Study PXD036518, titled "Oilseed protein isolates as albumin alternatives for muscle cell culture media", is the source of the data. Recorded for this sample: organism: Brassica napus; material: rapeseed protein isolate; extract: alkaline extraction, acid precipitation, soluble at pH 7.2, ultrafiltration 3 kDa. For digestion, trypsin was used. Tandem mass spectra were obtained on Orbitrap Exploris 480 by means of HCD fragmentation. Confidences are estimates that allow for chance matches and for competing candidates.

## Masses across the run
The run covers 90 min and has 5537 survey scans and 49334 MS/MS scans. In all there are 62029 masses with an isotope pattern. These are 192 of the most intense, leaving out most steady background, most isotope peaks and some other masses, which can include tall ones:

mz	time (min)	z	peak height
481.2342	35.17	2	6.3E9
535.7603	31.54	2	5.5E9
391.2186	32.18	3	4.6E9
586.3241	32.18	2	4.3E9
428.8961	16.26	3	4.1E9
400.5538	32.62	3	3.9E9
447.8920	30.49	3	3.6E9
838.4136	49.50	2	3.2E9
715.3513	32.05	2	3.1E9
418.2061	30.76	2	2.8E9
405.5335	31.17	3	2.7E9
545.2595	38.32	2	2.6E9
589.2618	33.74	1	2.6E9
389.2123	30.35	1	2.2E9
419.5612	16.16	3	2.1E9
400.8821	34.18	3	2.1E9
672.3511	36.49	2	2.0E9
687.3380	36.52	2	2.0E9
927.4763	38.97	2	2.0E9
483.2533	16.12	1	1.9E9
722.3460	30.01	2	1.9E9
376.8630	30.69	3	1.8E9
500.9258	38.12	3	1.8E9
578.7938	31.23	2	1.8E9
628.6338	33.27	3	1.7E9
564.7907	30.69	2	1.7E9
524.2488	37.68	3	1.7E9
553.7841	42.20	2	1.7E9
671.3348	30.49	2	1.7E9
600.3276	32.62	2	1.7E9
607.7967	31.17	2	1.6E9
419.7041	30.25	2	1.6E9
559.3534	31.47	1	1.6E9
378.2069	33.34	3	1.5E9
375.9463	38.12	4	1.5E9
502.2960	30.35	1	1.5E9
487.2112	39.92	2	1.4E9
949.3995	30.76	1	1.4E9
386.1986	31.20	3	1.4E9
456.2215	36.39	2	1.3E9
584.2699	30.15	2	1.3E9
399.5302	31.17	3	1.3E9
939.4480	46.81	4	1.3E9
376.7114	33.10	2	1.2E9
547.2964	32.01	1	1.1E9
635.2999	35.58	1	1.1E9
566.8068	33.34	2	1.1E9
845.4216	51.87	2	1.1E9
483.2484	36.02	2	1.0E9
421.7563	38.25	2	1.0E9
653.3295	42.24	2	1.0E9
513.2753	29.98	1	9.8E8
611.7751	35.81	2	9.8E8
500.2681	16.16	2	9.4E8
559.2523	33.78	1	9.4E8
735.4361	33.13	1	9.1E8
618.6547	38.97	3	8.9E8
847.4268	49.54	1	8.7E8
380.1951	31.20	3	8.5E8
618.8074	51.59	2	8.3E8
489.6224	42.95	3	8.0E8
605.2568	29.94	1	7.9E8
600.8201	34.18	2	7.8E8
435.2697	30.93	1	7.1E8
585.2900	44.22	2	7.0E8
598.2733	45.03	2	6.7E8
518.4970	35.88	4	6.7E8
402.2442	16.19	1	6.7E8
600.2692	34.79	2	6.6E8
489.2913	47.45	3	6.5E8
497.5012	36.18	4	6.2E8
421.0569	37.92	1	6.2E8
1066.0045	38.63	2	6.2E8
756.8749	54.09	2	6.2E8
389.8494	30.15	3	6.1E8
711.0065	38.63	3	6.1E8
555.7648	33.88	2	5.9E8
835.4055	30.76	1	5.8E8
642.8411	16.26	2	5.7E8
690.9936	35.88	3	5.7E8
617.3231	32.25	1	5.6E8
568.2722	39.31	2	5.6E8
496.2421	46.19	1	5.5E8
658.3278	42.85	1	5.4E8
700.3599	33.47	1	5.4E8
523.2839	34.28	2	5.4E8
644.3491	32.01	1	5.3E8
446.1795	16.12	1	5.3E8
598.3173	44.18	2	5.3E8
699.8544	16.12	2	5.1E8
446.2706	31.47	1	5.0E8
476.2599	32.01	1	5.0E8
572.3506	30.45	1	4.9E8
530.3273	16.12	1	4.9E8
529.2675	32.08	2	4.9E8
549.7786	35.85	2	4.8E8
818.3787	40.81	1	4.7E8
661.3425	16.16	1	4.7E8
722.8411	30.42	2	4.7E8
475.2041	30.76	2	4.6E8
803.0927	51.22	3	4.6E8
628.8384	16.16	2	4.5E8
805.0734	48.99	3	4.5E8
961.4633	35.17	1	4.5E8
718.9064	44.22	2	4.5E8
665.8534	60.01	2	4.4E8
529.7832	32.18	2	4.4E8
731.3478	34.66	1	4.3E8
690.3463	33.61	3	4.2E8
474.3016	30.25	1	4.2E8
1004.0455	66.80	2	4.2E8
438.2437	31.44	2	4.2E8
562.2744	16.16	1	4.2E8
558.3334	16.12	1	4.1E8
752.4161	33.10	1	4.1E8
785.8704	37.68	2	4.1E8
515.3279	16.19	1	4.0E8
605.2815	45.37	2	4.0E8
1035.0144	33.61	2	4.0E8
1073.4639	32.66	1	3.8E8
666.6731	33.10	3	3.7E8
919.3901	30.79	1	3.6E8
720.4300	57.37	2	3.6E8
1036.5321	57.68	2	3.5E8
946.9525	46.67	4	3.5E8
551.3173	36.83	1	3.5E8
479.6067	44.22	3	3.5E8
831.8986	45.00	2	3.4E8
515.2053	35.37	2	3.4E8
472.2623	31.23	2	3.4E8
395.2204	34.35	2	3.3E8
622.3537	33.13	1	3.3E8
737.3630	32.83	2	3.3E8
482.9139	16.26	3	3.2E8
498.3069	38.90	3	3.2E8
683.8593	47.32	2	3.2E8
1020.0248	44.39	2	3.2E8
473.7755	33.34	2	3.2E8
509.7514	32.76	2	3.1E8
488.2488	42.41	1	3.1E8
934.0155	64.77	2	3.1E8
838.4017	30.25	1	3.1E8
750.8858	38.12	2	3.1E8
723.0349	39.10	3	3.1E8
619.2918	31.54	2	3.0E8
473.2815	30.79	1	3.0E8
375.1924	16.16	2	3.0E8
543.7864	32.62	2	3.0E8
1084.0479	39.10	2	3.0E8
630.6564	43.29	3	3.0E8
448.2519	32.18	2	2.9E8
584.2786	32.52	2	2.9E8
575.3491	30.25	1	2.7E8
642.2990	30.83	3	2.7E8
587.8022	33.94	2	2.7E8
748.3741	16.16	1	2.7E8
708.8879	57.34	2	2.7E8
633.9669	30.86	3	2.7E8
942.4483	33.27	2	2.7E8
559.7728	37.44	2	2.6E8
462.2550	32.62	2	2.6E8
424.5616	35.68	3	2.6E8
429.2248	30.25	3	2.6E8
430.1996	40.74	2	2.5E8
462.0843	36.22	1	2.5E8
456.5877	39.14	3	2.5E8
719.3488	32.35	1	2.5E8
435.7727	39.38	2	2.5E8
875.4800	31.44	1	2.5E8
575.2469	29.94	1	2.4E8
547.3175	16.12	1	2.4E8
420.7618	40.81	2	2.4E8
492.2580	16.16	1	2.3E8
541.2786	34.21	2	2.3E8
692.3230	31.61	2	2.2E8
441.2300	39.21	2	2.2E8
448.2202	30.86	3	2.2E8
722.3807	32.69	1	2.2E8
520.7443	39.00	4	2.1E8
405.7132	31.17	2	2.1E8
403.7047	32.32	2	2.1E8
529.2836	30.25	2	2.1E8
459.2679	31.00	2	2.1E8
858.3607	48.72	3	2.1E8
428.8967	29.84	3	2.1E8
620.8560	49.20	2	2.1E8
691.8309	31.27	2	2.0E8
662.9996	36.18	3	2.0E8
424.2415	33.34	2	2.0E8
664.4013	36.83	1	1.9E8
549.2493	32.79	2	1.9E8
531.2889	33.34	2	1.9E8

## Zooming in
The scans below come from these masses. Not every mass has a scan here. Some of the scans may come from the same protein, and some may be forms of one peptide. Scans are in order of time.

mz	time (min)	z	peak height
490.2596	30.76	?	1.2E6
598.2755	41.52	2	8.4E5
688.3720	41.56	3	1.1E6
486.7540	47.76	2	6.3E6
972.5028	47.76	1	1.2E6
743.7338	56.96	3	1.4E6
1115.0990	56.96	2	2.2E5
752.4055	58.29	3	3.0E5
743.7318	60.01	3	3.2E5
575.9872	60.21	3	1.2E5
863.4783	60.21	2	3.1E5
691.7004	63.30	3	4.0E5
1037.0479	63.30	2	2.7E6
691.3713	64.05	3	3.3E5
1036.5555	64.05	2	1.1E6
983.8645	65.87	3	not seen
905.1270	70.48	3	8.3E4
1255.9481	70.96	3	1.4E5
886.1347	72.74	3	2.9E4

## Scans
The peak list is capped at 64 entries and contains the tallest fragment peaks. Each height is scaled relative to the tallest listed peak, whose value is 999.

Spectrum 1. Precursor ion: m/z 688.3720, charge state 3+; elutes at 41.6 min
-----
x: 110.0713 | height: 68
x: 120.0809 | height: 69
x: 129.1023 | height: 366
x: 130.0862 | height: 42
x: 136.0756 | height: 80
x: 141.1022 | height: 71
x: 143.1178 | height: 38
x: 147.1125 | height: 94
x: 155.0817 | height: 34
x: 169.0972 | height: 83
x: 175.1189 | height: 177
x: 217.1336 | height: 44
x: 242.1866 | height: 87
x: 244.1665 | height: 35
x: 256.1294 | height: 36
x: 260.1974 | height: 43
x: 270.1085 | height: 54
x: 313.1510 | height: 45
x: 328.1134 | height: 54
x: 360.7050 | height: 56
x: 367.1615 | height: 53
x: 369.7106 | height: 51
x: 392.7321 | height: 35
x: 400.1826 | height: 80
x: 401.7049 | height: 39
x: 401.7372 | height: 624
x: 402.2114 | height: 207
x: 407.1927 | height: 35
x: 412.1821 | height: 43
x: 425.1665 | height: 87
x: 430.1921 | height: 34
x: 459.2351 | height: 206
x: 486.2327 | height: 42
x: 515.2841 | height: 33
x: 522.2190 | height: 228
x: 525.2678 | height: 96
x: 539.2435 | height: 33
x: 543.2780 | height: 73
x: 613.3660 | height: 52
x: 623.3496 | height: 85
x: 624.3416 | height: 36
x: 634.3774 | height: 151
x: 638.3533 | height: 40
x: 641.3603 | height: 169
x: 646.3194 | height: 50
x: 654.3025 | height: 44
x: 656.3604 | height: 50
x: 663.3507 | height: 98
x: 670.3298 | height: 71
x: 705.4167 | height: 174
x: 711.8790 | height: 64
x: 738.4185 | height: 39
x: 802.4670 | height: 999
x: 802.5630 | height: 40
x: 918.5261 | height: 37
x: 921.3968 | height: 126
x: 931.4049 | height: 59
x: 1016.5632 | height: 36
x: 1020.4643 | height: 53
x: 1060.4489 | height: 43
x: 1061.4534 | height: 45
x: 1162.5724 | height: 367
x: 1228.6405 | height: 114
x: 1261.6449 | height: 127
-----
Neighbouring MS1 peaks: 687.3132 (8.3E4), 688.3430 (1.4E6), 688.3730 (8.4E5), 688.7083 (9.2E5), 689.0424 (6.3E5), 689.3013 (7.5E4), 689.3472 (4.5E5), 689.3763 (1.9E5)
ID: KLPSQSPPPDDVPASSSLIK
ID confidence: 0.99
Source protein: Clp R domain-containing protein (HID58_073225, A0ABQ7Z6X0)
Peak identities:
y1-H2O	129.1023
y1-NH3	130.0862
int. PA-CO	141.1022
y1	147.1125
int. PA	169.0972
b2	242.1866
int. PAS	256.1294
y2	260.1974
int. PSQ	313.1510
int. PDD	328.1134
b7-H2O 2+	360.7050
b7 2+	369.7106
y8-H2O 2+	392.7321
int. PSQS	400.1826
y8 2+	401.7372
int. PPPD	407.1927
int. PPDD	425.1665
int. PASSS	430.1921
int. PPPDD	522.2190
int. PASSSL	543.2780
a6	613.3660
b6-H2O	623.3496
b6-NH3	624.3416
y6	634.3774
b6	641.3603
y13 2+	663.3507
y7	705.4167
y14 2+	711.8790
b7	738.4185
y8	802.4670
y10	1016.5632
b11	1162.5724
y12	1228.6405
b12	1261.6449

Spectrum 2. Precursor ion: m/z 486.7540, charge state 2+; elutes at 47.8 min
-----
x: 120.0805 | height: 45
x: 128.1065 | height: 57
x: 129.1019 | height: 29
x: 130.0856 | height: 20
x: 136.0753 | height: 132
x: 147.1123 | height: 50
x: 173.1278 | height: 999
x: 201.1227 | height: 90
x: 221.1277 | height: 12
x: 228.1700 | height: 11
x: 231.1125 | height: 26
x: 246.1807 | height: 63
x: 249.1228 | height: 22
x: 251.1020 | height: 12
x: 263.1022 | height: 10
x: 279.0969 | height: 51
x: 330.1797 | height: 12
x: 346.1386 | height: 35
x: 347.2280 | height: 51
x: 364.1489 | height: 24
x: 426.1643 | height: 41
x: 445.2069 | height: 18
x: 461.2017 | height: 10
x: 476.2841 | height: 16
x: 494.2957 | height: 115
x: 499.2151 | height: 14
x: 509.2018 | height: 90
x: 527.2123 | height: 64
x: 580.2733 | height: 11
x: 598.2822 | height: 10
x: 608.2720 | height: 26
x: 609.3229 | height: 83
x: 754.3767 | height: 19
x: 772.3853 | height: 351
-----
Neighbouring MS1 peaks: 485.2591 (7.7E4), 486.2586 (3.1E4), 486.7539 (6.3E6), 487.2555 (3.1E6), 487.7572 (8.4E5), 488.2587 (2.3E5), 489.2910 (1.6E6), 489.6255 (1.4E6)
ID: SIYDFTVK
ID confidence: 0.99
Source protein: Glutathione peroxidase (BnaCnng08430D, A0A078HL84)
Peak identities:
imm. F	120.0805
y1-H2O	129.1019
y1-NH3	130.0856
imm. Y	136.0753
y1	147.1123
a2	173.1278
b2	201.1227
int. FT-CO	221.1277
y2-H2O	228.1700
int. FT-H2O	231.1125
y2	246.1807
int. FT	249.1228
int. YD-CO	251.1020
int. DF	263.1022
int. YD	279.0969
int. DFT-H2O	346.1386
y3	347.2280
int. DFT	364.1489
int. YDF	426.1643
b4-H2O	461.2017
y4-H2O	476.2841
y4	494.2957
int. YDFT	527.2123
b5-H2O	608.2720
y5	609.3229
y6-H2O	754.3767
y6	772.3853

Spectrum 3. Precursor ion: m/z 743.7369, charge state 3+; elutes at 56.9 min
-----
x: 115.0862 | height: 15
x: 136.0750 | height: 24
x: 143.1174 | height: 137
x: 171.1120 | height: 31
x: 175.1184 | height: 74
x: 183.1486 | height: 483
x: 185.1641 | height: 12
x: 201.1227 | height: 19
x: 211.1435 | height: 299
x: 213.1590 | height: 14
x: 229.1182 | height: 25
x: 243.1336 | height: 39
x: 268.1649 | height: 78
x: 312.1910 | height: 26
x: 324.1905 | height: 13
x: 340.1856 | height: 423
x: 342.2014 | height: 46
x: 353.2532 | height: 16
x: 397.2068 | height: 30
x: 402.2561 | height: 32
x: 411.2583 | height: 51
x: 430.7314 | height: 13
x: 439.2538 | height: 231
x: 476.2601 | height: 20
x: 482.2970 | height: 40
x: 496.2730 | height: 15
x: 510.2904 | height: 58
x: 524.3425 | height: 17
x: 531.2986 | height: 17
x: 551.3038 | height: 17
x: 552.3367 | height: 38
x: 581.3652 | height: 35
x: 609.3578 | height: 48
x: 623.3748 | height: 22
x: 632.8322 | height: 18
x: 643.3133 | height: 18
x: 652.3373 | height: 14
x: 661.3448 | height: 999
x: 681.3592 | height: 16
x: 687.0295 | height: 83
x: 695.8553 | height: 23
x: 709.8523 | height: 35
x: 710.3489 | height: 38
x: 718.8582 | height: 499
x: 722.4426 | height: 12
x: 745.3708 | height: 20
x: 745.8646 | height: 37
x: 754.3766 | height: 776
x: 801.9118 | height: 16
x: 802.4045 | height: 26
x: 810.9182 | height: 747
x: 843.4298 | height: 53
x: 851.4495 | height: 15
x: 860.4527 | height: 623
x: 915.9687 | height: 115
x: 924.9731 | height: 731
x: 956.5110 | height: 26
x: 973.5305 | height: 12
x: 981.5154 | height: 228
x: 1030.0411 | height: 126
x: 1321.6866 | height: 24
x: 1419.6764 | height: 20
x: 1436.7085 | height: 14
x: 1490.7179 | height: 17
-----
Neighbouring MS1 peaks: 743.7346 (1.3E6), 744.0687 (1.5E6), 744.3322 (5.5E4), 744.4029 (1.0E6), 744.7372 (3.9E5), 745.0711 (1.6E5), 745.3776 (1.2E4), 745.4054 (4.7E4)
ID: GLPLEVIAN[Deamidated]GYQISLEEARR
ID confidence: 0.99
Source protein: Cruciferin BnC2 (BnC2, P33524)
Peak identities:
imm. Y	136.0750
a2	143.1174
b2	171.1120
y1	175.1184
int. LP-CO	183.1486
int. VI-CO	185.1641
int. IS	201.1227
int. LP	211.1435
int. VI	213.1590
int. EV	229.1182
int. LE	243.1336
b3	268.1649
int. LEV-H2O	324.1905
int. PLE	340.1856
int. LEV	342.2014
y3	402.2561
y7 2+	430.7314
int. PLEV	439.2538
a5	482.2970
b5	510.2904
y4	531.2986
y9 2+	551.3038
int. PLEVI	552.3367
a6	581.3652
b6	609.3578
int. PLEVIA	623.3748
y10 2+	632.8322
y5-NH3	643.3133
y11-H2O 2+	652.3373
y11 2+	661.3448
y18 3+	687.0295
y12-H2O 2+	709.8523
y12-NH3 2+	710.3489
y12 2+	718.8582
b7	722.4426
y13-H2O 2+	745.3708
y13-NH3 2+	745.8646
y13 2+	754.3766
y14-H2O 2+	801.9118
y14-NH3 2+	802.4045
y14 2+	810.9182
y7-NH3	843.4298
y15-H2O 2+	851.4495
y7	860.4527
y16-H2O 2+	915.9687
y16 2+	924.9731
y8-NH3	956.5110
y8	973.5305
y17 2+	981.5154
y18 2+	1030.0411
y11	1321.6866
y12-NH3	1419.6764
y12	1436.7085
y13-NH3	1490.7179

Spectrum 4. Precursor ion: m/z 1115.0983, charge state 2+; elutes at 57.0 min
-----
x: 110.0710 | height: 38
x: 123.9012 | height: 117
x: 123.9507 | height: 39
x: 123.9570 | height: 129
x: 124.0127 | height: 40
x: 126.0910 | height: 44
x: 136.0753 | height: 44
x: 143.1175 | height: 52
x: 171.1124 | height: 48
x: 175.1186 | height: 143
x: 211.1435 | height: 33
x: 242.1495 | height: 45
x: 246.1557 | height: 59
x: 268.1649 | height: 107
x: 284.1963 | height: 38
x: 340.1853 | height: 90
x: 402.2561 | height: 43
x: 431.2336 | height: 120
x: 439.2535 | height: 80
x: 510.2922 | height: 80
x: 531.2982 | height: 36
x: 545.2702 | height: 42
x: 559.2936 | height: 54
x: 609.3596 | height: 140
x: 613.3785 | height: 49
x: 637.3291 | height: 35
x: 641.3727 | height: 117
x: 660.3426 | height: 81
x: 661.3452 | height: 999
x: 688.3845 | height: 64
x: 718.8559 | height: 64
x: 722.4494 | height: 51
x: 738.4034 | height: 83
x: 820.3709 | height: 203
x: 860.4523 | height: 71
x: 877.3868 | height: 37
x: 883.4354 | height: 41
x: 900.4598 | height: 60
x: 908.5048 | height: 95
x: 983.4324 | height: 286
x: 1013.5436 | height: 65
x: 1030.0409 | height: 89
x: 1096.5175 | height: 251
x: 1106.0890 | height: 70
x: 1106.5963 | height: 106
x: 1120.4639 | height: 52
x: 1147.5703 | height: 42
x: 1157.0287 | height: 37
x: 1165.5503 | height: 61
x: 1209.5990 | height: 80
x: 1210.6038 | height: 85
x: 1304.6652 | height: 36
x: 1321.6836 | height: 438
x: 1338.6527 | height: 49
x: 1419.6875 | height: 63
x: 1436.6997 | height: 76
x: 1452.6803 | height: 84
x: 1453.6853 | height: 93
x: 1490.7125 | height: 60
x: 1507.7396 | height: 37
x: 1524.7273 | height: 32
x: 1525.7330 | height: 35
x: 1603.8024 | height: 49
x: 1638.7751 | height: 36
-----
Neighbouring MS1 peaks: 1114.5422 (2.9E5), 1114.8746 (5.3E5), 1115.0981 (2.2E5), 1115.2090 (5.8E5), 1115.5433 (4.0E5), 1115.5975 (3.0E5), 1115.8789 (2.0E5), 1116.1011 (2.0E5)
Same neutral mass as scan 3, at another charge and at about the same time. The peaks in common include that scan's y3, y4, y7, y11, y11 2+, y12, y12 2+ and y18 2+.
ID: GLPLEVIAN[Deamidated]GYQISLEEARR
ID confidence: 0.99
Source protein: Cruciferin BnC2 (BnC2, P33524)
Peak identities:
imm. Y	136.0753
a2	143.1175
b2	171.1124
y1	175.1186
int. LP	211.1435
int. QI	242.1495
b3	268.1649
int. VIA	284.1963
int. PLE	340.1853
y3	402.2561
int. PLEV	439.2535
b5	510.2922
y4	531.2982
b6	609.3596
y5	660.3426
y11 2+	661.3452
y12 2+	718.8559
b7	722.4494
y7	860.4523
b9	908.5048
y18 2+	1030.0409
parent-H2O 2+	1106.0890
parent-H2O 2+ M+1	1106.5963
y11-NH3	1304.6652
y11	1321.6836
y12-NH3	1419.6875
y12	1436.6997
y13-NH3	1490.7125
y13	1507.7396
y14-NH3	1603.8024

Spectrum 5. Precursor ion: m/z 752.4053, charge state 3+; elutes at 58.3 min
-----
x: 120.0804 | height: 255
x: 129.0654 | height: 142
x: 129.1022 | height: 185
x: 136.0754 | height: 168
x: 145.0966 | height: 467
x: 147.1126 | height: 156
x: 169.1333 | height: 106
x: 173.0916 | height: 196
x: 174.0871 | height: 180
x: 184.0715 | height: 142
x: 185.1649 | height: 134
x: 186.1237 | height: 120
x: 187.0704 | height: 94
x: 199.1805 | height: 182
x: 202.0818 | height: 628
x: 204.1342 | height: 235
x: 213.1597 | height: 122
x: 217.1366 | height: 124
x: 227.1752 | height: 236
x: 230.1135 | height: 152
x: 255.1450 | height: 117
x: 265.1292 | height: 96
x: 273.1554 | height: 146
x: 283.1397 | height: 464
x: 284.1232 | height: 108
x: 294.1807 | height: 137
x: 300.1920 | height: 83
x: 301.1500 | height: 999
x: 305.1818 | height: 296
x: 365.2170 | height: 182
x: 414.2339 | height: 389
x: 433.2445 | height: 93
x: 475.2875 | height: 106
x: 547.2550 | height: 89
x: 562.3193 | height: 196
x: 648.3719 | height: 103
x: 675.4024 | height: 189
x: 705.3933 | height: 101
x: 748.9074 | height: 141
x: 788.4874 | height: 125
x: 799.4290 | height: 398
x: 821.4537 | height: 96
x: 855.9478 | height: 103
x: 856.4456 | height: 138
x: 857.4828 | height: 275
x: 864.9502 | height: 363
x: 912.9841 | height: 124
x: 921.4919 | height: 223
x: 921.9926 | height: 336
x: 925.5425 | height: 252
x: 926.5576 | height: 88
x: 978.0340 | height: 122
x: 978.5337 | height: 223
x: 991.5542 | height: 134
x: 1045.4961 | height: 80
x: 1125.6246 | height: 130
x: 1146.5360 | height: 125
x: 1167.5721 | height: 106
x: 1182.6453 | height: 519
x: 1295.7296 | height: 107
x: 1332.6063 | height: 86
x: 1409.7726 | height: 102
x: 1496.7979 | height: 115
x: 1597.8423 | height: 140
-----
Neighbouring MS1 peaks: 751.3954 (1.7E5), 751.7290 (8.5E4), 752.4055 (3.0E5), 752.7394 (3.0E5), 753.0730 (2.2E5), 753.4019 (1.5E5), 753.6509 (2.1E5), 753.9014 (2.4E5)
ID: NSVIIMTSNLGAEHLLSGLTGK
ID confidence: 0.99
Source protein: Clp R domain-containing protein (HID58_073225, A0ABQ7Z6X0)
Peak identities:
int. GA	129.0654
y1-H2O	129.1022
y1	147.1126
a2	174.0871
b2-H2O	184.0715
int. VI-CO	185.1649
y2-H2O	186.1237
int. II-CO	199.1805
b2	202.0818
y2	204.1342
int. VI	213.1597
int. II	227.1752
a3	273.1554
b3-H2O	283.1397
b3-NH3	284.1232
int. SVI	300.1920
b3	301.1500
y3	305.1818
b4	414.2339
y5	475.2875
y6	562.3193
y13 2+	648.3719
y7	675.4024
y14 2+	705.3933
y15 2+	748.9074
y8	788.4874
y16 2+	799.4290
y17-H2O 2+	855.9478
y17-H2O 2+ M+1	856.4456
y17 2+	864.9502
y18-NH3 2+	912.9841
y18 2+	921.4919
y18 2+ M+1	921.9926
y9	925.5425
y19 2+	978.0340
y19 2+ M+1	978.5337
y11	1125.6246
y12	1182.6453
y13	1295.7296
y14	1409.7726
y15	1496.7979
y16	1597.8423

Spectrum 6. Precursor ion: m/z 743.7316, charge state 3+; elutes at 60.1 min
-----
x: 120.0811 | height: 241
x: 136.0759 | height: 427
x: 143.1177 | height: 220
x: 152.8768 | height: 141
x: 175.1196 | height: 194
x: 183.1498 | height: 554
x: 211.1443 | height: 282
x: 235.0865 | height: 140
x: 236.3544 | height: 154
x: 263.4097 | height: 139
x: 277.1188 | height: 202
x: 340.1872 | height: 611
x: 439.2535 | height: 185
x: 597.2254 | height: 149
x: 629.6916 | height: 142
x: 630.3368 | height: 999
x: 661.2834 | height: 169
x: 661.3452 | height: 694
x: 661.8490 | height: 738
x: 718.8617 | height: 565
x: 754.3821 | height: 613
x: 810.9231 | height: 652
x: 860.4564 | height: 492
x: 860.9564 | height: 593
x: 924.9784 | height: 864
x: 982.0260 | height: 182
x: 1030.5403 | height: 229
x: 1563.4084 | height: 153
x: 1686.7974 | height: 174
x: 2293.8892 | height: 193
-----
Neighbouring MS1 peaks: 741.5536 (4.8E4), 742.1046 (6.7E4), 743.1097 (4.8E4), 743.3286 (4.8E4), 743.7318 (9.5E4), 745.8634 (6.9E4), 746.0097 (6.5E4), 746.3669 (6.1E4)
Same neutral mass as scan 4, at another charge, but 3 min later. Shared peaks include scan 4's y1, y7, y11 2+ and y12 2+.
ID: GLPLEVIAN[Deamidated]GYQISLEEARR
ID confidence: 0.85
Source protein: Cruciferin BnC2 (BnC2, P33524)
Peak identities:
imm. Y	136.0759
a2	143.1177
y1	175.1196
int. LP-CO	183.1498
int. LP	211.1443
int. PLE	340.1872
int. PLEV	439.2535
y11 2+	661.3452
y11 2+ M+1	661.8490
y12 2+	718.8617
y13 2+	754.3821
y14 2+	810.9231
y7	860.4564
y16 2+	924.9784

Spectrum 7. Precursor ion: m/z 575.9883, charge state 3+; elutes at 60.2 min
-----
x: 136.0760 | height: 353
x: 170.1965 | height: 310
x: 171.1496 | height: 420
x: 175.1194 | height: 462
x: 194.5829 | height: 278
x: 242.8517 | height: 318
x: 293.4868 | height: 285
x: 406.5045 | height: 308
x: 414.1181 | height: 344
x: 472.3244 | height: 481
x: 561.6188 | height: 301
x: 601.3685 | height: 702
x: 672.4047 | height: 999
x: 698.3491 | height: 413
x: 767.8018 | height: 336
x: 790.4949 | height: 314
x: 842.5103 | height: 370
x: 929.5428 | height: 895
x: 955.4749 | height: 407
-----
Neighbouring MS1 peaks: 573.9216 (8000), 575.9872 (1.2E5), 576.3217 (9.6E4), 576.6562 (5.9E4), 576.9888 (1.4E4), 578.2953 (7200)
ID: VVGQDQAVSAVAEAILR
ID confidence: 0.99
Source protein: Clp R domain-containing protein (HID58_073225, A0ABQ7Z6X0)
Peak identities:
a2	171.1496
y1	175.1194
y4	472.3244
y5	601.3685
y6	672.4047
b7	698.3491
y8	842.5103
y9	929.5428

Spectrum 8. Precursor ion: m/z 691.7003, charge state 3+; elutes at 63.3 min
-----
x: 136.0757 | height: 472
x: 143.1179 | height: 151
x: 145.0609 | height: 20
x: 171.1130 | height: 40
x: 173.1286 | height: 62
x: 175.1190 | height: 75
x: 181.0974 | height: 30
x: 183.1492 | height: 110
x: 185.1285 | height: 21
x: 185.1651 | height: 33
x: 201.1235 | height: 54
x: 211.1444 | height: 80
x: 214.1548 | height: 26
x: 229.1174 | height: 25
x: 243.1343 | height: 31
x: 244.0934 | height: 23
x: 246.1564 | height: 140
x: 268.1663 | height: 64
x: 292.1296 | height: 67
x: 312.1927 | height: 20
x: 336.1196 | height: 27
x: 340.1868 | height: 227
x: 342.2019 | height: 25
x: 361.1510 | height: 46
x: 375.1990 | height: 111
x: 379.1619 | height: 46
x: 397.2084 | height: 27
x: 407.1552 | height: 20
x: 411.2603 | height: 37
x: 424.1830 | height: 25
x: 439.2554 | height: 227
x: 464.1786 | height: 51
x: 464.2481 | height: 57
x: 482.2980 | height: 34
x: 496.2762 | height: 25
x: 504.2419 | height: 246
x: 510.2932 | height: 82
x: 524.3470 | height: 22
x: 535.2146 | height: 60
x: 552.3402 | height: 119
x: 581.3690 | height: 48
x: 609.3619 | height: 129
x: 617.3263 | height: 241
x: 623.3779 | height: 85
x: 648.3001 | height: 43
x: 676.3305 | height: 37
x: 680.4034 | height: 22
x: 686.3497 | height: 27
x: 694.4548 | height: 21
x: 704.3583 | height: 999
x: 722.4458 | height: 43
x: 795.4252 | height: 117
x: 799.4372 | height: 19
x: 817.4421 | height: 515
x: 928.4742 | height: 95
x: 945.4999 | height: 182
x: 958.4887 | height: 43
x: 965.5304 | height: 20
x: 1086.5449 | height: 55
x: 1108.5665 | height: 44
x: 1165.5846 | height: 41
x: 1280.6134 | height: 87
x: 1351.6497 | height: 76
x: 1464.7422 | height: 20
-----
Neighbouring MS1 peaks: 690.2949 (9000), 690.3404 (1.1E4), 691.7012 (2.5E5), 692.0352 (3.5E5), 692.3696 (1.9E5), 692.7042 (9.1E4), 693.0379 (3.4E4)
Against scan 6, the neutral mass is about 156.09 Da lighter. The peaks in common include that scan's y1. Shifted by that mass, divided by the ion's charge: scan 6's y7 to 704.3583 (y6 here), y13 2+ to 676.3305 (y12 2+ here).
ID: GLPLEVIAN[Deamidated]GYQISLEEAR
ID confidence: 0.99
Source protein: Cruciferin BnC2 (BnC2, P33524)
Peak identities:
imm. Y	136.0757
a2	143.1179
b2	171.1130
int. IS-CO	173.1286
y1	175.1190
int. LP-CO	183.1492
int. IA	185.1285
int. IS	201.1235
int. LP	211.1444
int. EV	229.1174
int. LE	243.1343
int. AN[Deamidated]G	244.0934
y2	246.1564
b3	268.1663
int. YQ	292.1296
int. N[Deamidated]GY	336.1196
int. PLE	340.1868
int. LEV	342.2019
y3	375.1990
int. AN[Deamidated]GY	407.1552
int. PLEV	439.2554
int. N[Deamidated]GYQ	464.1786
y8-H2O 2+	464.2481
a5	482.2980
y4	504.2419
b5	510.2932
int. PLEVI	552.3402
a6	581.3690
b6	609.3619
y5	617.3263
int. PLEVIA	623.3779
y12 2+	676.3305
y6-H2O	686.3497
a7	694.4548
y6	704.3583
b7	722.4458
y7-H2O	799.4372
y7	817.4421
y8-NH3	928.4742
y8	945.4999
b10	965.5304
y9	1108.5665
y10	1165.5846
y11	1280.6134
y12	1351.6497
y13	1464.7422

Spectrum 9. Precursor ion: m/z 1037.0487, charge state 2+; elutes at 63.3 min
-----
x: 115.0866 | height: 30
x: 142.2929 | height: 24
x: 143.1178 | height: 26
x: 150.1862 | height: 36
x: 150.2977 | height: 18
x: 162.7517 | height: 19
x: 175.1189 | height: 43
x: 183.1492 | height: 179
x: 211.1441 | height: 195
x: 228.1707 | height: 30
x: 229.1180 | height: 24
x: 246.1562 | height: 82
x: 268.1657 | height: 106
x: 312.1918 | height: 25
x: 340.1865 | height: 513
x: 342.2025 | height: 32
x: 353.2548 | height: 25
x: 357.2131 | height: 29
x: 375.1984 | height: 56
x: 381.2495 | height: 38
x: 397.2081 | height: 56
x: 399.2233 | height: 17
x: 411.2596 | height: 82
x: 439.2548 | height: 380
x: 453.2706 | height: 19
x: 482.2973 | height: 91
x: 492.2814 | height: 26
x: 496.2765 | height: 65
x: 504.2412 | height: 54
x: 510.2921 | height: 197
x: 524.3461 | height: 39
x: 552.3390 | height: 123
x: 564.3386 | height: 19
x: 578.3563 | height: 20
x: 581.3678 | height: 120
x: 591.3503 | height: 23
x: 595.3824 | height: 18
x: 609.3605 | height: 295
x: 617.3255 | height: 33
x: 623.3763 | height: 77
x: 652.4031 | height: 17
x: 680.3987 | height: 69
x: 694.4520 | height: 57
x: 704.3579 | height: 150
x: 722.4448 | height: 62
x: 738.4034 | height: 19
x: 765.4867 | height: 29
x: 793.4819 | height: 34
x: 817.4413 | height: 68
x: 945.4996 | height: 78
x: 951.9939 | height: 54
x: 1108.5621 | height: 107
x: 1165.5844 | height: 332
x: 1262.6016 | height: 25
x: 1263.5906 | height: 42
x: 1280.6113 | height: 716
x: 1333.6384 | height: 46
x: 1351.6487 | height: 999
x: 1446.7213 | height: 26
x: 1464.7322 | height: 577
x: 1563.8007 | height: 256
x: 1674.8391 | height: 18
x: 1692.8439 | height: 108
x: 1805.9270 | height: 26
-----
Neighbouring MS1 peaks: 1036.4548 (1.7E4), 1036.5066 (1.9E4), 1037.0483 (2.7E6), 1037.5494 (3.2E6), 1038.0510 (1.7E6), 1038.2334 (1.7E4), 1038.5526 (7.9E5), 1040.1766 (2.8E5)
The same neutral mass as scan 8, at another charge and at about the same time. The peaks in common include scan 8's y6, y7, y8, y9, y10, y11, y12 and y13.
ID: GLPLEVIAN[Deamidated]GYQISLEEAR
ID confidence: 0.99
Source protein: Cruciferin BnC2 (BnC2, P33524)
Peak identities:
a2	143.1178
y1	175.1189
int. LP-CO	183.1492
int. LP	211.1441
int. EV	229.1180
y2	246.1562
b3	268.1657
int. PLE	340.1865
int. LEV	342.2025
a4	353.2548
y3	375.1984
b4	381.2495
int. VIAN[Deamidated]	399.2233
int. PLEV	439.2548
int. LPLE	453.2706
a5	482.2973
b5-H2O	492.2814
y4	504.2412
b5	510.2921
int. PLEVI	552.3390
a6	581.3678
b6-H2O	591.3503
b6	609.3605
y5	617.3255
int. PLEVIA	623.3763
a7	694.4520
y6	704.3579
b7	722.4448
a8	765.4867
b8	793.4819
y7	817.4413
y8	945.4996
y17 2+	951.9939
y9	1108.5621
y10	1165.5844
y11-H2O	1262.6016
y11-NH3	1263.5906
y11	1280.6113
y12-H2O	1333.6384
y12	1351.6487
y13-H2O	1446.7213
y13	1464.7322
y14	1563.8007
y15-H2O	1674.8391
y15	1692.8439
y16	1805.9270

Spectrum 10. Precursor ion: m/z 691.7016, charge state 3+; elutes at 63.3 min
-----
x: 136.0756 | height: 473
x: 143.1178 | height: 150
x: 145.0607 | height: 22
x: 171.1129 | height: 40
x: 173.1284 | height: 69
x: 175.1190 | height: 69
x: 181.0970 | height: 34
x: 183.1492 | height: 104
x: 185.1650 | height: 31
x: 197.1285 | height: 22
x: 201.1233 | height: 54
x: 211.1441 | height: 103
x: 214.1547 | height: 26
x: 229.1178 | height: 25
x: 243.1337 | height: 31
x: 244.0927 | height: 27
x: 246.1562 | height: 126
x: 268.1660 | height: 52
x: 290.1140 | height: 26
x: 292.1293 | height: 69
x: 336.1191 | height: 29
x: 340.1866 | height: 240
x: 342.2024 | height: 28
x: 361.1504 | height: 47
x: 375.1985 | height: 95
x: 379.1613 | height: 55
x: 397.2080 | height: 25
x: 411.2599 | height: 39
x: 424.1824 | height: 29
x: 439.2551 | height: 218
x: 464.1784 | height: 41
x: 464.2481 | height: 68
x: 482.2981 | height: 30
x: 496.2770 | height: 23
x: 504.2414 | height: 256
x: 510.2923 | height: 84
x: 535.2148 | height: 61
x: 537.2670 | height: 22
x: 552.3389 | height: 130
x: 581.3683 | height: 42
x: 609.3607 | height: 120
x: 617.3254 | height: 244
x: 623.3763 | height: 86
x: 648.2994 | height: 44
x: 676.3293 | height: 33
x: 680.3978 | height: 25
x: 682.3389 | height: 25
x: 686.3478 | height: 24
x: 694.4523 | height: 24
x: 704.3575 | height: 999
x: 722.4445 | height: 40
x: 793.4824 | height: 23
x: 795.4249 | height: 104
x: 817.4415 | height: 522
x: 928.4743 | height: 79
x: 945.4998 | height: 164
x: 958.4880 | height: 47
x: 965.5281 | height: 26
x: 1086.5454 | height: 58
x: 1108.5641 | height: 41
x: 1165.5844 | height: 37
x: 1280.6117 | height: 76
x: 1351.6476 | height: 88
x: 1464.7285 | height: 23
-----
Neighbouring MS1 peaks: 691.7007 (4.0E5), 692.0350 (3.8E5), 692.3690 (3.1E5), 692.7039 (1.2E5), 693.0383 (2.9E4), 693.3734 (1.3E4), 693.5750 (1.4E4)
Same neutral mass as scan 9, in a different charge state and at about the same time. Shared peaks include that scan's y6, y7, y8, y9, y10, y11, y12 and y13.
ID: GLPLEVIAN[Deamidated]GYQISLEEAR
ID confidence: 0.99
Source protein: Cruciferin BnC2 (BnC2, P33524)
Peak identities:
imm. Y	136.0756
a2	143.1178
b2	171.1129
int. IS-CO	173.1284
y1	175.1190
int. LP-CO	183.1492
int. IS	201.1233
int. LP	211.1441
int. EV	229.1178
int. LE	243.1337
int. AN[Deamidated]G	244.0927
y2	246.1562
b3	268.1660
int. YQ	292.1293
int. N[Deamidated]GY	336.1191
int. PLE	340.1866
int. LEV	342.2024
y3	375.1985
int. PLEV	439.2551
int. N[Deamidated]GYQ	464.1784
y8-H2O 2+	464.2481
a5	482.2981
y4	504.2414
b5	510.2923
int. PLEVI	552.3389
a6	581.3683
b6	609.3607
y5	617.3254
int. PLEVIA	623.3763
y12 2+	676.3293
y6-H2O	686.3478
a7	694.4523
y6	704.3575
b7	722.4445
b8	793.4824
y7	817.4415
y8-NH3	928.4743
y8	945.4998
b10	965.5281
y9	1108.5641
y10	1165.5844
y11	1280.6117
y12	1351.6476
y13	1464.7285

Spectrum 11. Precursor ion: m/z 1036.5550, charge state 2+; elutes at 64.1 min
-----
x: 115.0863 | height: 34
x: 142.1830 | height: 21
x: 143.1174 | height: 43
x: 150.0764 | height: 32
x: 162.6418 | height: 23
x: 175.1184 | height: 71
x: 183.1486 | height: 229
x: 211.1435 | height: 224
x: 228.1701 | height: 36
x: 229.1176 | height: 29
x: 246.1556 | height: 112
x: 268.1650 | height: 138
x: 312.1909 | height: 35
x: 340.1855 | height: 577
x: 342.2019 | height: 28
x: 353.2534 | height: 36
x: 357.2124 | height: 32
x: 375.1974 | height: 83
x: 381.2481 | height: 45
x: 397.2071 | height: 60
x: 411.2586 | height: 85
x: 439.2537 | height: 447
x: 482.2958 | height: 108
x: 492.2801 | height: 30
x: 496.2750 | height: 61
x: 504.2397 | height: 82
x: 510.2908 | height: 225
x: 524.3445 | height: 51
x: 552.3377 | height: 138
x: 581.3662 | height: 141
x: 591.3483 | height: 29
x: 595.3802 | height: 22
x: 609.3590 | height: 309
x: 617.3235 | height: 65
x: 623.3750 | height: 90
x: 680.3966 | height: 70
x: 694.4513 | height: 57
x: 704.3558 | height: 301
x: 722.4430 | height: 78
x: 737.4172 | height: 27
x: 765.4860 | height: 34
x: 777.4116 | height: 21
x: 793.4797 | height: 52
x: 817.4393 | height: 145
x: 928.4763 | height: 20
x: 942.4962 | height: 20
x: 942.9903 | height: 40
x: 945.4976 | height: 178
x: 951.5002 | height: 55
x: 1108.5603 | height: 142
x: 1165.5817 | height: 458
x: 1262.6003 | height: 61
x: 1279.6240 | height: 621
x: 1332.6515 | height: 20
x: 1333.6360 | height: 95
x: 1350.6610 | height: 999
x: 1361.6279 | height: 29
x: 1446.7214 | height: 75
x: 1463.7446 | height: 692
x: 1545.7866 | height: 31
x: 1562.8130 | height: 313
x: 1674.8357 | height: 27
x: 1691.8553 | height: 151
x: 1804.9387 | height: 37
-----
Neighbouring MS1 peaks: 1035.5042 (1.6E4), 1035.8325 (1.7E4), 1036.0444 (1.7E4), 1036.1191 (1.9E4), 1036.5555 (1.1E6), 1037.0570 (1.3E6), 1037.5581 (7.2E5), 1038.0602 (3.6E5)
Relative to scan 8, this peptide measures about 0.98 Da lighter. Shared peaks include that scan's y3, y4, y5, y6, y7, y8, y9 and y10. Shifted by that mass: scan 8's y11 to 1279.6240, y12 to 1350.6610, y13 to 1463.7446.
ID: GLPLEVIANGYQISLEEAR
ID confidence: 0.99
Source protein: Cruciferin BnC2 (BnC2, P33524)
Peak identities:
a2	143.1174
y1	175.1184
int. LP-CO	183.1486
int. LP	211.1435
int. EV	229.1176
y2	246.1556
b3	268.1650
int. PLE	340.1855
int. LEV	342.2019
a4	353.2534
y3	375.1974
b4	381.2481
int. PLEV	439.2537
a5	482.2958
b5-H2O	492.2801
y4	504.2397
b5	510.2908
int. PLEVI	552.3377
a6	581.3662
b6-H2O	591.3483
b6	609.3590
y5	617.3235
int. PLEVIA	623.3750
a7	694.4513
y6	704.3558
b7	722.4430
a8	765.4860
b8	793.4797
y7	817.4393
y8-NH3	928.4763
y17-H2O 2+	942.4962
y17-NH3 2+	942.9903
y8	945.4976
y17 2+	951.5002
y9	1108.5603
y10	1165.5817
y11-NH3	1262.6003
y11	1279.6240
y12-H2O	1332.6515
y12-NH3	1333.6360
y12	1350.6610
y13-NH3	1446.7214
y13	1463.7446
y14-NH3	1545.7866
y14	1562.8130
y15-NH3	1674.8357
y15	1691.8553
y16	1804.9387

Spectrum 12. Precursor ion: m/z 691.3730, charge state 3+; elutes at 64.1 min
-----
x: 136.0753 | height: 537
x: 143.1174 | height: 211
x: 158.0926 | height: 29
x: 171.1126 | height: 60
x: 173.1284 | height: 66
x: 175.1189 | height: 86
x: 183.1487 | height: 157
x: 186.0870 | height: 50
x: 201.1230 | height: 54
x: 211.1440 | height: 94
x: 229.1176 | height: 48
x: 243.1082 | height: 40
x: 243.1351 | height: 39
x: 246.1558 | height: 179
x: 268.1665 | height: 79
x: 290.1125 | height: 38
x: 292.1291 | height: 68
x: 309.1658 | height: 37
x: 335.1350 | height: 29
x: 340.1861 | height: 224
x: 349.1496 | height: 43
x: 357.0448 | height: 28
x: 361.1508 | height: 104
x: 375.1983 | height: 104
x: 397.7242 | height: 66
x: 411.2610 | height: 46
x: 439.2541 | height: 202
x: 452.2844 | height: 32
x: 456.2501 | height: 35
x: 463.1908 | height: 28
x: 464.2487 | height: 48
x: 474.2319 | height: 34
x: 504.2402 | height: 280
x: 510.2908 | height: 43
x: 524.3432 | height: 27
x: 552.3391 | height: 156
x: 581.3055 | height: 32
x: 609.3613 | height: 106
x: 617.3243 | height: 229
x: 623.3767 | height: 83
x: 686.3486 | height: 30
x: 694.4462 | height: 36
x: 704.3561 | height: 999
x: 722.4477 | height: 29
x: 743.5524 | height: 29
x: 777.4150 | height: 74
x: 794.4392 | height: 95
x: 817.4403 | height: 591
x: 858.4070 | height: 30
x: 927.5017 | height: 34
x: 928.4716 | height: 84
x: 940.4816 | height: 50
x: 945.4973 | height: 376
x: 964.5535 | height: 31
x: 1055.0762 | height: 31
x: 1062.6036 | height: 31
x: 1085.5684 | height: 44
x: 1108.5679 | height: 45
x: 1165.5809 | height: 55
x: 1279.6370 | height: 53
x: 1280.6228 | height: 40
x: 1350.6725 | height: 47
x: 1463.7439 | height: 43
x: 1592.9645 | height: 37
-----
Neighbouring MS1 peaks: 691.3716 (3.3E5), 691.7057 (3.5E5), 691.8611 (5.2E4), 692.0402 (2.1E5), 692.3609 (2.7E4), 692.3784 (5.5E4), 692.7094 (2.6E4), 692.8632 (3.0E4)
Same neutral mass as scan 11, in a different charge state and at about the same time. The peaks in common include that scan's y6, y7, y8, y9, y10, y11, y12 and y13.
ID: GLPLEVIANGYQISLEEAR
ID confidence: 0.99
Source protein: Cruciferin BnC2 (BnC2, P33524)
Peak identities:
imm. Y	136.0753
a2	143.1174
y1-NH3	158.0926
b2	171.1126
int. IS-CO	173.1284
y1	175.1189
int. LP-CO	183.1487
int. AN	186.0870
int. IS	201.1230
int. LP	211.1440
int. EV	229.1176
int. ANG	243.1082
int. LE	243.1351
y2	246.1558
b3	268.1665
int. YQ	292.1291
y5 2+	309.1658
int. NGY	335.1350
int. PLE	340.1861
int. GYQ	349.1496
y3	375.1983
int. PLEV	439.2541
int. NGYQ	463.1908
y8-H2O 2+	464.2487
y4	504.2402
b5	510.2908
int. PLEVI	552.3391
b6	609.3613
y5	617.3243
int. PLEVIA	623.3767
y6-H2O	686.3486
a7	694.4462
y6	704.3561
b7	722.4477
y7	817.4403
y8-NH3	928.4716
y8	945.4973
b10	964.5535
y9	1108.5679
y10	1165.5809
y11	1279.6370
y12	1350.6725
y13	1463.7439

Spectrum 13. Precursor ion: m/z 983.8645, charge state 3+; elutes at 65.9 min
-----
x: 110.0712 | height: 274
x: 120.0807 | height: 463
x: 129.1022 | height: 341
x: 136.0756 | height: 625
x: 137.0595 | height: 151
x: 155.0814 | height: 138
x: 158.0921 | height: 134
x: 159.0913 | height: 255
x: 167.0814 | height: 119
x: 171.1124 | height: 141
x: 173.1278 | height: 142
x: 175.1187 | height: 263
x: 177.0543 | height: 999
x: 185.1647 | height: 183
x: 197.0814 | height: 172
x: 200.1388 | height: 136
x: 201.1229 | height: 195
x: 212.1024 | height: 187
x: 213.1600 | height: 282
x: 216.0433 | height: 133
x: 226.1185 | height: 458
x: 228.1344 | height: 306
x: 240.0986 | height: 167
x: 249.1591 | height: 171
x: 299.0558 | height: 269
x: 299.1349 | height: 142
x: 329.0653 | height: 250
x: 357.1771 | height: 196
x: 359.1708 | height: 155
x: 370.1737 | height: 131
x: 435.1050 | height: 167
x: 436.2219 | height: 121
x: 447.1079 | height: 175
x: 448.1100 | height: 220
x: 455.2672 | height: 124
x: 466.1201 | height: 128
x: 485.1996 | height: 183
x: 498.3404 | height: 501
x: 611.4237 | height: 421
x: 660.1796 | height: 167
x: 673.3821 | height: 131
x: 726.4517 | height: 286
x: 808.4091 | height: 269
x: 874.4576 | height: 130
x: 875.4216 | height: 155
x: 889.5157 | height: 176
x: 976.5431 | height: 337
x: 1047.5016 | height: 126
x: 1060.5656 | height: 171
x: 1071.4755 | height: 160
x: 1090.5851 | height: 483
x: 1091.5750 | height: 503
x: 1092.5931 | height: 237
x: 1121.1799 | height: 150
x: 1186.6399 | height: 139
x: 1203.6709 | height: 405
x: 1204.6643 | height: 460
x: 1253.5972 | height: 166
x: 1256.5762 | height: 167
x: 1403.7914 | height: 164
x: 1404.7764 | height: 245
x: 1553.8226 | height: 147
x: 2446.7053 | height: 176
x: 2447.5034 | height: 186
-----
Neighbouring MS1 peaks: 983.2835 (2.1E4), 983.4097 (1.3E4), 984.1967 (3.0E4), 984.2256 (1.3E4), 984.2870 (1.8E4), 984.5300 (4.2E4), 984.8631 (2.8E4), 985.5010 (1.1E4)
ID: PSNADVYKPQLGYISILNSYDLPILR
ID confidence: 0.99
Source protein: Cruciferin BnC2 (BnC2, P33524)
Peak identities:
imm. Y	136.0756
y1-NH3	158.0921
b2-H2O	167.0814
y1	175.1187
b3	299.1349
b4	370.1737
b5	485.1996
y4	498.3404
y5	611.4237
y6	726.4517
b15-H2O 2+	808.4091
b8	875.4216
y7	889.5157
y8	976.5431
y9	1090.5851
y10-NH3	1186.6399
y10	1203.6709
y10 M+1	1204.6643
y12	1403.7914

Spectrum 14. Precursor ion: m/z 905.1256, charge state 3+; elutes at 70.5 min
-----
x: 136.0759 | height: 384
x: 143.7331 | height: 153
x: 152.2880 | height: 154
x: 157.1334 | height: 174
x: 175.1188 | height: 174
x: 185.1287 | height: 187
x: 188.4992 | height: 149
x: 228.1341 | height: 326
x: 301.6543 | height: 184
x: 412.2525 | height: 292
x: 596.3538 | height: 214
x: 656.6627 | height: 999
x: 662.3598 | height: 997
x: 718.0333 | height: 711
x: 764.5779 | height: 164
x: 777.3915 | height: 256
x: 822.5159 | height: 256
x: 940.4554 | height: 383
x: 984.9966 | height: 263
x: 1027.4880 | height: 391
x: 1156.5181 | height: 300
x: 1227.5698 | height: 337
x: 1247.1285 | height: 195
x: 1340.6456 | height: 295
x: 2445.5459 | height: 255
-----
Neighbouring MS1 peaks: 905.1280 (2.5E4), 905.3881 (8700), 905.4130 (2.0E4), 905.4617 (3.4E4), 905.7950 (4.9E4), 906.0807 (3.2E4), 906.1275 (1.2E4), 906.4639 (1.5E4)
ID: GVALAVTDAALDYILAESYDPVYGAR
ID confidence: 0.90
Source protein: Clp R domain-containing protein (HID58_073225, A0ABQ7Z6X0)
Peak identities:
imm. Y	136.0759
int. AL-CO	157.1334
y1	175.1188
int. AL	185.1287
b3	228.1341
b5	412.2525
y6	662.3598
y7	777.3915
y8	940.4554
y18-H2O 2+	984.9966
y9	1027.4880
y10	1156.5181
y11	1227.5698
y12	1340.6456

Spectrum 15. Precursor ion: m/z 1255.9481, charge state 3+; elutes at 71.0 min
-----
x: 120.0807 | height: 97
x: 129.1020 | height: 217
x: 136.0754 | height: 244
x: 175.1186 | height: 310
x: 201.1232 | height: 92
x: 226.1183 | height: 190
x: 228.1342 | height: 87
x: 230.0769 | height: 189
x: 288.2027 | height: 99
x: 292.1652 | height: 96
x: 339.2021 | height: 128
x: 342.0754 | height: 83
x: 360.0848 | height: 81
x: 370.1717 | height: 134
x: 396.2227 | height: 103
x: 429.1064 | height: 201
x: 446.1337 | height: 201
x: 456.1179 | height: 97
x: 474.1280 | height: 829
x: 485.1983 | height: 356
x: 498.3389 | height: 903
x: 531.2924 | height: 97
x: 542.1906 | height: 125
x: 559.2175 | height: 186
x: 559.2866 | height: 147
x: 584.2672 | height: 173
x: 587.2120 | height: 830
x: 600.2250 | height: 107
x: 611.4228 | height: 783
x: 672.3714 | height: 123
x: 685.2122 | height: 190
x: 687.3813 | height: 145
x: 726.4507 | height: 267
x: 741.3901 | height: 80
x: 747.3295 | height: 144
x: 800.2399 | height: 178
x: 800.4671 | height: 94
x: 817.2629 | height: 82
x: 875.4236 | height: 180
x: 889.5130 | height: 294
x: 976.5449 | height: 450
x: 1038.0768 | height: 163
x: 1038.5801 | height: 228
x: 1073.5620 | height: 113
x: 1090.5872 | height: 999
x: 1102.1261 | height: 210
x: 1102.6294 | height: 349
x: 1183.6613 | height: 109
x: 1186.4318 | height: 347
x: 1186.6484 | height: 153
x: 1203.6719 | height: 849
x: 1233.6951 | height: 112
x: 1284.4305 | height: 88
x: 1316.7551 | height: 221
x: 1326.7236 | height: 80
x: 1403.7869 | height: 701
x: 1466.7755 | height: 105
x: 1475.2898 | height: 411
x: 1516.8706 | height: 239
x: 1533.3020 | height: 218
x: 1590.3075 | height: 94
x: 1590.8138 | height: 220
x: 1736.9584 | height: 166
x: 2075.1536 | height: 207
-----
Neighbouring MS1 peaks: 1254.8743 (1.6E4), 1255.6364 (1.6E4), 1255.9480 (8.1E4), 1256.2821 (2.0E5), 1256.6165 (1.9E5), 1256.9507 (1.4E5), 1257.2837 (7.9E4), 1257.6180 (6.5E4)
Against scan 13, the neutral mass is about 816.25 Da heavier. Shared peaks include scan 13's y4, y5, y6, y7, y8, y9, y10 and y12. Moved by the same mass: that scan's b4 to 1186.4318 (b11 here).
ID: C[Pyro-carbamidomethyl]TDNLDDPSNADVYKPQLGYISILNSYDLPILR
ID confidence: 0.70
Source protein: Cruciferin BnC2 (BnC2, P33524), if the peptide is right
Peak identities:
imm. Y	136.0754
y1	175.1186
int. IS	201.1232
int. PQ	226.1183
int. NL	228.1342
int. DN	230.0769
y2	288.2027
int. YK	292.1652
int. PQL	339.2021
b3-H2O	342.0754
b3	360.0848
int. PSNA	370.1717
int. PQLG	396.2227
a4	446.1337
b4-H2O	456.1179
b4	474.1280
int. PSNAD	485.1983
y4	498.3389
a5	559.2175
int. PQLGY	559.2866
int. PSNADV	584.2672
b5	587.2120
y5	611.4228
int. PQLGYI	672.3714
b6-NH3	685.2122
y6	726.4507
b7-NH3	800.2399
b7	817.2629
y7	889.5130
y8	976.5449
y18 2+	1038.0768
y18 2+ M+1	1038.5801
y9-NH3	1073.5620
y9	1090.5872
y19 2+	1102.1261
y19 2+ M+1	1102.6294
y20 2+	1183.6613
b11	1186.4318
y10-NH3	1186.6484
y10	1203.6719
b12-NH3	1284.4305
y11	1316.7551
y12	1403.7869
y26-NH3 2+	1466.7755
y26 2+	1475.2898
y13	1516.8706
y28 2+	1590.3075
y28 2+ M+1	1590.8138
y15	1736.9584
y18	2075.1536

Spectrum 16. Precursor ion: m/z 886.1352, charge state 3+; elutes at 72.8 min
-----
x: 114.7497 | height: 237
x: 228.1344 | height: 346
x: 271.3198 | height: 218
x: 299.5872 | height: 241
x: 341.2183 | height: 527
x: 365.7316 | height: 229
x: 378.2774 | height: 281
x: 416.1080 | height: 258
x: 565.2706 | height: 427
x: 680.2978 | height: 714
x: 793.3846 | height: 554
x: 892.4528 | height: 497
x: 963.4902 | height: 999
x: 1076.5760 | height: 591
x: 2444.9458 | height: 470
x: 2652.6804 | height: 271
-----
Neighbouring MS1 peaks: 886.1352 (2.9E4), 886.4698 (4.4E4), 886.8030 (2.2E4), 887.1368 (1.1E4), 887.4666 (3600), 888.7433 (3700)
ID: LNLVSNAQGEVVENLLAVLDNFER
ID confidence: 0.90
Source protein: GrpE protein homolog (HID58_088864, A0ABQ7XXE6)
Peak identities:
b2	228.1344
b3	341.2183
y4	565.2706
y5	680.2978
y6	793.3846
y7	892.4528
y8	963.4902
y9	1076.5760

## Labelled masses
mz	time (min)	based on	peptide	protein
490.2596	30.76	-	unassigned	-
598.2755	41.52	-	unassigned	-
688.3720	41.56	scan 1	KLPSQSPPPDDVPASSSLIK	Clp R domain-containing protein (A0ABQ7Z6X0)
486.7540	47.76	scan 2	SIYDFTVK	Glutathione peroxidase (A0A078HL84)
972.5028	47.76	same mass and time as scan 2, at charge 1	SIYDFTVK	Glutathione peroxidase (A0A078HL84)
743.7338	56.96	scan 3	GLPLEVIAN[Deamidated]GYQISLEEARR	BnC2
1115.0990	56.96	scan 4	GLPLEVIAN[Deamidated]GYQISLEEARR	BnC2
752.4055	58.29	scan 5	NSVIIMTSNLGAEHLLSGLTGK	Clp R domain-containing protein (A0ABQ7Z6X0)
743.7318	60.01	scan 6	GLPLEVIAN[Deamidated]GYQISLEEARR	BnC2
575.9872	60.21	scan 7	VVGQDQAVSAVAEAILR	Clp R domain-containing protein (A0ABQ7Z6X0)
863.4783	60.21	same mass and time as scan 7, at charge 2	VVGQDQAVSAVAEAILR	Clp R domain-containing protein (A0ABQ7Z6X0)
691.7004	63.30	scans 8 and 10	GLPLEVIAN[Deamidated]GYQISLEEAR	BnC2
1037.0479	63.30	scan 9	GLPLEVIAN[Deamidated]GYQISLEEAR	BnC2
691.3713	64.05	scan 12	GLPLEVIANGYQISLEEAR	BnC2
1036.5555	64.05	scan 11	GLPLEVIANGYQISLEEAR	BnC2
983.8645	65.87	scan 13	PSNADVYKPQLGYISILNSYDLPILR	BnC2
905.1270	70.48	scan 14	GVALAVTDAALDYILAESYDPVYGAR	Clp R domain-containing protein (A0ABQ7Z6X0)
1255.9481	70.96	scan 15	C[Pyro-carbamidomethyl]TDNLDDPSNADVYKPQLGYISILNSYDLPILR (uncertain)	BnC2, if the peptide is right
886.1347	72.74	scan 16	LNLVSNAQGEVVENLLAVLDNFER	GrpE protein homolog (A0ABQ7XXE6)

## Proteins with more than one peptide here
- Scans 1, 5, 7 and 14: 4 peptides of Clp R domain-containing protein (HID58_073225, A0ABQ7Z6X0). These scans cover residues 90-109, 588-604, 729-750 and 809-834 of its 929 residues.
- Scans 3, 4, 6, 8, 9, 10, 11, 12 and 13: 3 peptides of Cruciferin BnC2 (BnC2, P33524). These scans cover residues 324-349 and 450-469 of its 496 residues. Scan 15 may belong here too.